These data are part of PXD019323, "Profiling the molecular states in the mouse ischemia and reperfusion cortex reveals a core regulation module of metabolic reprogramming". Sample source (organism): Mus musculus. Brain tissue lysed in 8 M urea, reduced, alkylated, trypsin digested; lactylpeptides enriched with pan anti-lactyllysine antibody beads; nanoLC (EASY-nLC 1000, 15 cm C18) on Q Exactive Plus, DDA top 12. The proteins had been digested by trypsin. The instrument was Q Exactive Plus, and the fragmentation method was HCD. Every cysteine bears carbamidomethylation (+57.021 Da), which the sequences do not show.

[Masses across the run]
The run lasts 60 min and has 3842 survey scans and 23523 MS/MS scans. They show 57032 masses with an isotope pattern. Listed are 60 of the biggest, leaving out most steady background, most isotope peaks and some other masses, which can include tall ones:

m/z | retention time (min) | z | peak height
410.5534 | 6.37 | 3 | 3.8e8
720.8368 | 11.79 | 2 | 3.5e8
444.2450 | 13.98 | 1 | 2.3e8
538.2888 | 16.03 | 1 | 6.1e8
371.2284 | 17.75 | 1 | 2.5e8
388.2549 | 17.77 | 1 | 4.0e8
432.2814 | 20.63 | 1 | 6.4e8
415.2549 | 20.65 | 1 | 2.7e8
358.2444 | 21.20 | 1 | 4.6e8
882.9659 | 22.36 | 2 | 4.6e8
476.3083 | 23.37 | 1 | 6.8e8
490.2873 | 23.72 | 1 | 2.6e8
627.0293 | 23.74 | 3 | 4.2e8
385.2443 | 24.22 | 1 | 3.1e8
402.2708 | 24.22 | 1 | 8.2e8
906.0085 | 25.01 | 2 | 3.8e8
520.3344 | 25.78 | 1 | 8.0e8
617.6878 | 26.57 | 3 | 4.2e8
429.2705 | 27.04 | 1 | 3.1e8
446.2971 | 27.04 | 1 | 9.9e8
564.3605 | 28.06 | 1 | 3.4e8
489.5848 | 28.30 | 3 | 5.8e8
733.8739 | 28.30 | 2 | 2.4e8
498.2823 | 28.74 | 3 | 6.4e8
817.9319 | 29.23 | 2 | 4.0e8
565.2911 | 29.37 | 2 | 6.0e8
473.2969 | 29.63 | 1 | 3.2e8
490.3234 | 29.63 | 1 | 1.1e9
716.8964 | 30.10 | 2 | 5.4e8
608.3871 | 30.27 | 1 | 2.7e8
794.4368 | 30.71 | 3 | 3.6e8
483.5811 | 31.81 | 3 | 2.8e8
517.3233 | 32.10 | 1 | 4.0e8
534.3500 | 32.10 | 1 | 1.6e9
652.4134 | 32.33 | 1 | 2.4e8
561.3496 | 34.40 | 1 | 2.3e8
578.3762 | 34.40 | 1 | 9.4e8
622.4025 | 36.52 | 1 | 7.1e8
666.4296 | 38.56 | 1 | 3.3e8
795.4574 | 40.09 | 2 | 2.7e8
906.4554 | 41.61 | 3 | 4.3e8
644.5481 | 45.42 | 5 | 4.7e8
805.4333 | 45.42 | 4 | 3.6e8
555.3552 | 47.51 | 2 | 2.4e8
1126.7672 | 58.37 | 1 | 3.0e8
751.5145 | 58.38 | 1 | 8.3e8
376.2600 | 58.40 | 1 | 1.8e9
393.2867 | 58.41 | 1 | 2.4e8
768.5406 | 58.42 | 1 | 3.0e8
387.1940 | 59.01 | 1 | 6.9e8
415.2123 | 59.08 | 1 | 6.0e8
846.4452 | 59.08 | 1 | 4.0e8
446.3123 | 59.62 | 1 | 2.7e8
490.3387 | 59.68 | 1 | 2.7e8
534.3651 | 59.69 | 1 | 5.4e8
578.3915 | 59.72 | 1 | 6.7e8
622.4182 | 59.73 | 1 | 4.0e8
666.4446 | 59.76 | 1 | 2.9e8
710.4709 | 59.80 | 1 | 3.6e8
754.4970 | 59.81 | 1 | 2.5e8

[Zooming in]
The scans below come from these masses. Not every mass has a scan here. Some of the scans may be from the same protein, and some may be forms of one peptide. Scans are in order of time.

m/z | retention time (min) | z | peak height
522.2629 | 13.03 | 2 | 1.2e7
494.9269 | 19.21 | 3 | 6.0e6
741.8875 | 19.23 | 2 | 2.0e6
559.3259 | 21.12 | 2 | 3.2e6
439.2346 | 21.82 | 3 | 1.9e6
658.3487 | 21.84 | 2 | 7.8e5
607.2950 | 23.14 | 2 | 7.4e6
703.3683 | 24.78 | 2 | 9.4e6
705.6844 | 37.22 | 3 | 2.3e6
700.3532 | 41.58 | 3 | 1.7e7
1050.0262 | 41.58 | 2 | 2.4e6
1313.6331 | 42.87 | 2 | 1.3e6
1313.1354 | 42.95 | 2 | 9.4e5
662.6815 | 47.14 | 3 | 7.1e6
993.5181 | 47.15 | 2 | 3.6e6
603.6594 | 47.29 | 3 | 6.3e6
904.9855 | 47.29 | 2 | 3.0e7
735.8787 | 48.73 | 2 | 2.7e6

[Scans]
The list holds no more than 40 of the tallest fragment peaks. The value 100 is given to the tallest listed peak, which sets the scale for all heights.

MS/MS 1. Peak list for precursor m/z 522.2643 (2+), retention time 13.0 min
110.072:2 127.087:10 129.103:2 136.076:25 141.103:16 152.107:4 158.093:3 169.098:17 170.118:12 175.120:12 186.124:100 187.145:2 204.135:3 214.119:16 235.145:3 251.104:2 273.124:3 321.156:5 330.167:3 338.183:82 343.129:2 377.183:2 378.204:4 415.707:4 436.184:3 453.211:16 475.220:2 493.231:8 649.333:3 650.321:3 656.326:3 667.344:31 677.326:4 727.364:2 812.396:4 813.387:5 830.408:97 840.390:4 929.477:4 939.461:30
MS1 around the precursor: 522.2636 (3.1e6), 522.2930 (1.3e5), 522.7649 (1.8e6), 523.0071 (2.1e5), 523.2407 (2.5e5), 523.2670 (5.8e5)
Proposed peptide: NVYK[+86.0368]DYR
Estimated confidence: fairly high, 90%
Annotation:
  136.08 imm. Y
  158.09 y1-NH3
  175.12 y1
  186.12 a2
  214.12 b2
  321.16 y2-NH3
  330.17 int. K[+86.0368]D
  338.18 y2
  377.18 b3
  378.20 int. YK[+86.0368]
  415.71 y5^2
  436.18 y3-NH3
  453.21 y3
  493.23 int. YK[+86.0368]D
  649.33 y4-H2O
  650.32 y4-NH3
  667.34 y4
  812.40 y5-H2O
  813.39 y5-NH3
  830.41 y5
  929.48 y6

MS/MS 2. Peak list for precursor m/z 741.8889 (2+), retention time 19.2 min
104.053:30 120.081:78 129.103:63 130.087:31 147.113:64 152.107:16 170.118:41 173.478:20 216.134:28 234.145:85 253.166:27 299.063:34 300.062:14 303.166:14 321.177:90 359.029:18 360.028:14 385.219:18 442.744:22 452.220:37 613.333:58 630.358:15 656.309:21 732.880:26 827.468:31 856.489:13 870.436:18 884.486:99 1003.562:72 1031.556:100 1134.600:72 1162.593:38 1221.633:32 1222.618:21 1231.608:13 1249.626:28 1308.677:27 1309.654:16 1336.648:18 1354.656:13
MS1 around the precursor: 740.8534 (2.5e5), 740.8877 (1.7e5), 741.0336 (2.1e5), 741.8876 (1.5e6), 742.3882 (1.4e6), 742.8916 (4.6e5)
Proposed peptide: LRDVEK[+86.0368]GFMSSK
Estimated confidence: fairly high, 90%
Annotation:
  104.05 imm. M
  120.08 imm. F
  129.10 y1-H2O
  130.09 y1-NH3
  147.11 y1
  216.13 y2-H2O
  234.15 y2
  253.17 b2-NH3
  303.17 y3-H2O
  321.18 y3
  385.22 b3
  442.74 b7^2
  452.22 y4
  613.33 b5
  656.31 y6
  732.88 precursor-H2O^2
  827.47 b6
  856.49 a7
  870.44 y7
  884.49 b7
  1003.56 a8
  1031.56 b8
  1134.60 a9
  1162.59 b9
  1221.63 a10
  1231.61 b10-H2O
  1249.63 b10
  1336.65 b11

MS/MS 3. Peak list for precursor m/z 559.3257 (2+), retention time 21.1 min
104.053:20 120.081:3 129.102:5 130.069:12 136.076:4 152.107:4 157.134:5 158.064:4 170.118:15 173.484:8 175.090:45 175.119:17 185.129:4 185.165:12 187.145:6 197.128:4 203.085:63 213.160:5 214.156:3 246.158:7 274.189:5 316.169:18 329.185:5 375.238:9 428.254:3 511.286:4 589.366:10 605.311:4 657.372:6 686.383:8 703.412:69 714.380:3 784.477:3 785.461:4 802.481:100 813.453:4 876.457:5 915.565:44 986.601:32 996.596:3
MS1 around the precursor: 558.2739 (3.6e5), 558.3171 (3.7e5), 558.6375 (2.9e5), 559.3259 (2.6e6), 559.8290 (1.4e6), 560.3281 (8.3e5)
Proposed peptide: MAIVNK[+86.0368]TVR
Estimated confidence: fairly high, 90%
Annotation:
  104.05 imm. M
  157.13 int. AI-CO
  175.09 a2
  175.12 y1
  185.13 int. AI
  185.17 int. IV-CO
  203.09 b2
  213.16 int. IV
  274.19 y2
  316.17 b3
  329.19 int. NK[+86.0368]
  375.24 y3
  428.25 int. VNK[+86.0368]
  589.37 y4
  686.38 y5-NH3
  703.41 y5
  784.48 y6-H2O
  785.46 y6-NH3
  802.48 y6
  915.57 y7
  986.60 y8

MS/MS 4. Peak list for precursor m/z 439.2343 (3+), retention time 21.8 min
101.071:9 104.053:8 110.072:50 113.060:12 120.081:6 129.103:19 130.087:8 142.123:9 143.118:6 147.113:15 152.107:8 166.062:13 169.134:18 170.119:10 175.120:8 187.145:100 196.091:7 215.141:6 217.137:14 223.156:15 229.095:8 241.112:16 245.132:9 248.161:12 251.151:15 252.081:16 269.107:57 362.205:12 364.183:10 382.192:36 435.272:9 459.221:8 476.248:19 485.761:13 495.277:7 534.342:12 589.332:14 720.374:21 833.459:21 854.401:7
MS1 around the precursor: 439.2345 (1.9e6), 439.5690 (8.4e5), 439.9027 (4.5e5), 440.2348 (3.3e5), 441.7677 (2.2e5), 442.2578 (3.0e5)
Proposed peptide: TIMHLMINNTK
Estimated confidence: high, 99%
Annotation:
  104.05 imm. M
  110.07 imm. H
  129.10 y1-H2O
  130.09 y1-NH3
  147.11 y1
  187.15 a2
  215.14 b2
  217.14 int. IM-CO
  223.16 int. HL-CO
  229.10 int. NN
  241.11 int. MH-CO
  245.13 int. IM
  248.16 y2
  251.15 int. HL
  269.11 int. MH
  362.21 y3
  364.18 b6^2
  382.19 int. IMH
  459.22 y4-NH3
  476.25 y4
  485.76 y8^2
  495.28 int. IMHL
  589.33 y5
  720.37 y6
  833.46 y7

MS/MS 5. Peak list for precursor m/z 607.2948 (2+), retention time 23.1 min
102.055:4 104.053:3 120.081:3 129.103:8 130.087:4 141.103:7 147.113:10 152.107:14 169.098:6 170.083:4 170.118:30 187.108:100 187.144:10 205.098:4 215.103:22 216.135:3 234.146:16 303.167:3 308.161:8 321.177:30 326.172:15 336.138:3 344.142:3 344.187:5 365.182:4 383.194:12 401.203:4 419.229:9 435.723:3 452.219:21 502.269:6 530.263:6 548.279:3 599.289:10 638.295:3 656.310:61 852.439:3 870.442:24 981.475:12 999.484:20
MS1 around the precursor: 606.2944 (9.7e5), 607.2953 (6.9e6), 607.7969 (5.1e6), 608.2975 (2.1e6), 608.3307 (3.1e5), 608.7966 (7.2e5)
Compared with scan 2, this peptide measures about 269.19 Da lighter. The peaks in common include scan 2's y1, y2, y3, y4, y6 and y7. Moved by the same mass: that scan's b5 to 344.14 (b3 here).
Proposed peptide: DVEK[+86.0368]GFMSSK
Estimated confidence: fairly high, 90%
Annotation:
  102.06 imm. E
  104.05 imm. M
  120.08 imm. F
  129.10 y1-H2O
  130.09 y1-NH3
  147.11 y1
  187.11 a2
  205.10 int. GF
  215.10 b2
  216.14 y2-H2O
  234.15 y2
  303.17 y3-H2O
  321.18 y3
  336.14 int. GFM
  344.14 b3
  383.19 int. EK[+86.0368]G-H2O
  401.20 int. EK[+86.0368]G
  419.23 int. K[+86.0368]GF
  435.72 y7^2
  452.22 y4
  599.29 y5
  638.30 y6-H2O
  656.31 y6
  852.44 y7-H2O
  870.44 y7
  981.48 y8-H2O
  999.48 y8

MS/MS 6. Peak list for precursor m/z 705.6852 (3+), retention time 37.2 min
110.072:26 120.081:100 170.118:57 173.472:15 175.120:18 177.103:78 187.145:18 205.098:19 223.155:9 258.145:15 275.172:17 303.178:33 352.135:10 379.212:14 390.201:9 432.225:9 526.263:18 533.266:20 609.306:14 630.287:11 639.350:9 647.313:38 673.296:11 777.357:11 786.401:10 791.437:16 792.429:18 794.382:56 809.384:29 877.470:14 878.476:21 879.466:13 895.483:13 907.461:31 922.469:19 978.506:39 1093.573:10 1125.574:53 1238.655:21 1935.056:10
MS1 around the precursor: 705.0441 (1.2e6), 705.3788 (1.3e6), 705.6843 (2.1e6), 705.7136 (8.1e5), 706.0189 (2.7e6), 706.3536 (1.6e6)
Proposed peptide: GFM[+15.9949]SSK[+86.0368]HIFALFNTEQR
Estimated confidence: fairly high, 90%
Annotation:
  110.07 imm. H
  120.08 imm. F
  175.12 y1
  177.10 a2
  205.10 b2
  303.18 y2
  352.14 b3
  432.23 y3
  526.26 int. SSK[+86.0368]H
  533.27 y4
  630.29 y5-NH3
  647.31 y5
  777.36 y6-NH3
  794.38 y6
  907.46 y7
  978.51 y8
  1125.57 y9
  1238.66 y10

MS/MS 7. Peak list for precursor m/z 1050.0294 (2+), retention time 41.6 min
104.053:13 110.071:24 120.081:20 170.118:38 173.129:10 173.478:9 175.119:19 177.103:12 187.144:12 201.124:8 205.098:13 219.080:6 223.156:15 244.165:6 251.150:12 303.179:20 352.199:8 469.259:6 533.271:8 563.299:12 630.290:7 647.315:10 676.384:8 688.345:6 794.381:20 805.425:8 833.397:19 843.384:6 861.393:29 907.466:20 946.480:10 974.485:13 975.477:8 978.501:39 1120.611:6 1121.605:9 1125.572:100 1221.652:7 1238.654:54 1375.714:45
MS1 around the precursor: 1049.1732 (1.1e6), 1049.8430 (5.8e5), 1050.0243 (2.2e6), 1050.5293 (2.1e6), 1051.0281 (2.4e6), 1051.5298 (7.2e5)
Relative to scan 6, the neutral mass is about 15.99 Da lighter. The peaks in common include scan 6's y2, y4, y5, y6, y7, y8, y9 and y10.
Proposed peptide: GFMSSK[+86.0368]HIFALFNTEQR
Estimated confidence: fairly high, 85%
Close rivals: anything else, very low, 15%
Annotation:
  104.05 imm. M
  110.07 imm. H
  120.08 imm. F
  175.12 y1
  177.10 a2
  205.10 b2
  219.08 int. MS
  223.16 int. HI-CO
  251.15 int. HI
  303.18 y2
  352.20 int. K[+86.0368]H
  469.26 int. HIFA
  533.27 y4
  630.29 y5-NH3
  647.32 y5
  794.38 y6
  833.40 a7
  843.38 b7-H2O
  861.39 b7
  907.47 y7
  946.48 a8
  974.49 b8
  978.50 y8
  1125.57 y9
  1238.65 y10
  1375.71 y11

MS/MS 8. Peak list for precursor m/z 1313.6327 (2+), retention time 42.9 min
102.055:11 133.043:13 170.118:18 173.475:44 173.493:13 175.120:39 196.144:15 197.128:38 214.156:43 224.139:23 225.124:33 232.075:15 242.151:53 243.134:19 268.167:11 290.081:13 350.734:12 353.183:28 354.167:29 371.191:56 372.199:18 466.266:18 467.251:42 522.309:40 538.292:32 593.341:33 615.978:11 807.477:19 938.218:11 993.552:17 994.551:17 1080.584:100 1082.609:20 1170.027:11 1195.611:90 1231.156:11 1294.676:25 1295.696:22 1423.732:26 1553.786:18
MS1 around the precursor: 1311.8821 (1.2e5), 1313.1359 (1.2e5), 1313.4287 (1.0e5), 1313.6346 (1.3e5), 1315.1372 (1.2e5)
Proposed peptide: QLELACETQEEVDSWK[+86.0368]ASFLR via the M+1 peak
Estimated confidence: fairly high, 90%
Annotation:
  102.06 imm. E
  133.04 imm. C(cam)
  175.12 y1
  214.16 a2
  224.14 b2-H2O
  225.12 b2-NH3
  232.08 int. AC
  242.15 b2
  243.13 int. LE
  290.08 int. CE
  353.18 b3-H2O
  354.17 b3-NH3
  371.19 b3
  466.27 b4-H2O
  467.25 b4-NH3
  522.31 y4
  538.29 b5-NH3
  593.34 y5
  807.48 y6
  993.55 y7
  994.55 y7 isotope
  1080.58 y8
  1195.61 y9
  1294.68 y10
  1423.73 y11

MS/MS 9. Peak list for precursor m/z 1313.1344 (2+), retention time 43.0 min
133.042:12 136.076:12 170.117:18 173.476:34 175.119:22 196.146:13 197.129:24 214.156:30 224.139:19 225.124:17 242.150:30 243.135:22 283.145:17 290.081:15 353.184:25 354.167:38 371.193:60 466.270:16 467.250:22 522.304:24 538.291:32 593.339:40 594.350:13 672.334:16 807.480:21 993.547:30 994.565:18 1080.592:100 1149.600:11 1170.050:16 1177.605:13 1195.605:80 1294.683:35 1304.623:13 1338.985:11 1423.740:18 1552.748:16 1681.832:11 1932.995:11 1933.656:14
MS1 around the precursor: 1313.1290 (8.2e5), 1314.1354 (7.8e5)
Proposed peptide: QLELACETQEEVDSWK[+86.0368]ASFLR
Estimated confidence: fairly high, 90%
Annotation:
  133.04 imm. C(cam)
  175.12 y1
  214.16 a2
  224.14 b2-H2O
  225.12 b2-NH3
  242.15 b2
  243.14 int. LE
  290.08 int. CE
  353.18 b3-H2O
  354.17 b3-NH3
  371.19 b3
  466.27 b4-H2O
  467.25 b4-NH3
  522.30 y4
  538.29 b5-NH3
  593.34 y5
  807.48 y6
  993.55 y7
  1080.59 y8
  1177.61 y9-H2O
  1195.61 y9
  1294.68 y10
  1304.62 precursor-NH3^2
  1423.74 y11
  1552.75 y12

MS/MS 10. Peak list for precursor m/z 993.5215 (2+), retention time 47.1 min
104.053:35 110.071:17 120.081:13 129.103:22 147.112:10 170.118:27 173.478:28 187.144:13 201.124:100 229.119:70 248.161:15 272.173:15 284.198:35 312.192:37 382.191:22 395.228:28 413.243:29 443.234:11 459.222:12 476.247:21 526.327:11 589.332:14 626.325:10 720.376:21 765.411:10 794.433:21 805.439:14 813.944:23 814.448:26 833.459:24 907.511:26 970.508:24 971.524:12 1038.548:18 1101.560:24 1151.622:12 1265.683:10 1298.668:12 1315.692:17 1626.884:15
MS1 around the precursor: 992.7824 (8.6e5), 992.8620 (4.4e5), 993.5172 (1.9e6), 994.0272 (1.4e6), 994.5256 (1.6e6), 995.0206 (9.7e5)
Compared with scan 4, this peptide measures about 670.35 Da heavier. The peaks in common include that scan's y1, y2, y4, y5, y6 and y7.
Proposed peptide: DLMPK[+86.0368]TIMHLMINNTK
Estimated confidence: fairly high, 90%
Annotation:
  104.05 imm. M
  110.07 imm. H
  129.10 y1-H2O
  147.11 y1
  201.12 a2
  229.12 b2
  248.16 y2
  284.20 int. PK[+86.0368]-CO
  312.19 int. PK[+86.0368]
  382.19 int. IMH
  395.23 int. PK[+86.0368]T-H2O
  413.24 int. PK[+86.0368]T
  443.23 int. MPK[+86.0368]
  459.22 y4-NH3
  476.25 y4
  526.33 int. PK[+86.0368]TI
  589.33 y5
  720.38 y6
  765.41 y12^2
  805.44 y13-NH3^2
  813.94 y13^2
  814.45 y13^2 isotope
  833.46 y7
  970.51 y8
  1101.56 y9
  1298.67 y11-NH3
  1315.69 y11
  1626.88 y13

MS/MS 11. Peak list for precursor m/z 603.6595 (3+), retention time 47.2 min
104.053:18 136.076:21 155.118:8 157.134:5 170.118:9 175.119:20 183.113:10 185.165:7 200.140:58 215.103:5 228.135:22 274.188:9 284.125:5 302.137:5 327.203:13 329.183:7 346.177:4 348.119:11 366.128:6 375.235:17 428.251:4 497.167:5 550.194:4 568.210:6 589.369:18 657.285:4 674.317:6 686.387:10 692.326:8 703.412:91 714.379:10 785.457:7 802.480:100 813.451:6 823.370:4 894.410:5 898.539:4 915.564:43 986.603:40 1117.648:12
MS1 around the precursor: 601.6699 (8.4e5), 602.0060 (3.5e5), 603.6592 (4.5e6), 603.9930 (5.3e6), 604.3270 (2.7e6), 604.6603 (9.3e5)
Against scan 3, the neutral mass is about 691.32 Da heavier. Recurring here: scan 3's y1, y2, y3, y4, y5, y6, y7 and y8. Moved by the same mass: that scan's b2 to 894.41 (b8 here).
Proposed peptide: NLVDSYMAIVNK[+86.0368]TVR
Estimated confidence: fairly high, 90%
Annotation:
  104.05 imm. M
  136.08 imm. Y
  175.12 y1
  200.14 a2
  215.10 int. VD
  228.14 b2
  274.19 y2
  284.13 int. VDS-H2O
  302.14 int. VDS
  327.20 b3
  329.18 int. NK[+86.0368]
  348.12 int. DSY-H2O
  366.13 int. DSY
  375.24 y3
  428.25 int. VNK[+86.0368]
  589.37 y4
  674.32 b6-H2O
  686.39 y5-NH3
  692.33 b6
  703.41 y5
  785.46 y6-NH3
  802.48 y6
  823.37 b7
  894.41 b8
  898.54 y7-NH3
  915.56 y7
  986.60 y8
  1117.65 y9

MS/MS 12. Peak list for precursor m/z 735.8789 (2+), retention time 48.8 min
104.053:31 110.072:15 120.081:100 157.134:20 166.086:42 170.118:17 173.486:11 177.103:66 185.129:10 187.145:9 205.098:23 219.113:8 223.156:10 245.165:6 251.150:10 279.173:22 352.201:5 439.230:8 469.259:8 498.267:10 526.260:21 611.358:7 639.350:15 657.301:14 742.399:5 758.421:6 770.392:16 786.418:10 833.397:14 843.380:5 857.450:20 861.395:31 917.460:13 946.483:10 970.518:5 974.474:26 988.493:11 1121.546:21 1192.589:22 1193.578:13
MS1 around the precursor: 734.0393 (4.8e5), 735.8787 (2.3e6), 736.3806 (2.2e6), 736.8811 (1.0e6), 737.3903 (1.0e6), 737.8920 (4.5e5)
Compared with scan 7, this peptide measures about 628.30 Da lighter. Recurring here: scan 7's b2, b7 and b8. Shifted by that mass: that scan's y7 to 279.17 (y2 here).
Proposed peptide: GFMSSK[+86.0368]HIFALF
Estimated confidence: fairly high, 90%
Annotation:
  104.05 imm. M
  110.07 imm. H
  120.08 imm. F
  157.13 int. AL-CO
  166.09 y1
  177.10 a2
  185.13 int. AL
  205.10 b2
  219.11 int. FA
  223.16 int. HI-CO
  251.15 int. HI
  279.17 y2
  352.20 int. K[+86.0368]H
  439.23 int. SK[+86.0368]H
  469.26 int. HIFA
  526.26 int. SSK[+86.0368]H
  833.40 a7
  843.38 b7-H2O
  861.40 b7
  946.48 a8
  974.47 b8
  1121.55 b9
  1192.59 b10

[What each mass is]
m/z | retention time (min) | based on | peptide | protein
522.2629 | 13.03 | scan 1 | NVYK[+86.0368]DYR | Dnm1 (or a close relative)
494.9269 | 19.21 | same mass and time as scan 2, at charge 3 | LRDVEK[+86.0368]GFMSSK | Dnm1
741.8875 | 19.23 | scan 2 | LRDVEK[+86.0368]GFMSSK | Dnm1
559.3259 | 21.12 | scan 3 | MAIVNK[+86.0368]TVR | Dnm1
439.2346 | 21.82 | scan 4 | TIMHLMINNTK | Dnm1 (or a close relative)
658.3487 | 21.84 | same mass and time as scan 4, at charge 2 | TIMHLMINNTK | Dnm1 (or a close relative)
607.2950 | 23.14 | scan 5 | DVEK[+86.0368]GFMSSK | Dnm1 (or a close relative)
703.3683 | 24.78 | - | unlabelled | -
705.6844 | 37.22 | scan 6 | GFM[+15.9949]SSK[+86.0368]HIFALFNTEQR | Dnm1
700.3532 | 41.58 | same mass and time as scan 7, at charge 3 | GFMSSK[+86.0368]HIFALFNTEQR | Dnm1
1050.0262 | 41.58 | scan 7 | GFMSSK[+86.0368]HIFALFNTEQR | Dnm1
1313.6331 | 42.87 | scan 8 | QLELACETQEEVDSWK[+86.0368]ASFLR via the M+1 peak | Dnm1
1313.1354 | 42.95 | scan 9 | QLELACETQEEVDSWK[+86.0368]ASFLR | Dnm1
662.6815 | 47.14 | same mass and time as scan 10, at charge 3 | DLMPK[+86.0368]TIMHLMINNTK | Dnm1 (or a close relative)
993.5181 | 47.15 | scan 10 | DLMPK[+86.0368]TIMHLMINNTK | Dnm1 (or a close relative)
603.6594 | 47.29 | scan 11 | NLVDSYMAIVNK[+86.0368]TVR | Dnm1
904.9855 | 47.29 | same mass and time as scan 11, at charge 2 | NLVDSYMAIVNK[+86.0368]TVR | Dnm1
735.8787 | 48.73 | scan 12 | GFMSSK[+86.0368]HIFALF | Dnm1

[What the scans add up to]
- Scans 1, 2, 3, 4, 5, 6, 7, 8, 9, 10, 11 and 12: 10 peptides of Dynamin-1 (Dnm1, P39053). These scans cover residues 572-622 and 664-694 of its 867 residues. 4 of the peptides could also come from a close relative.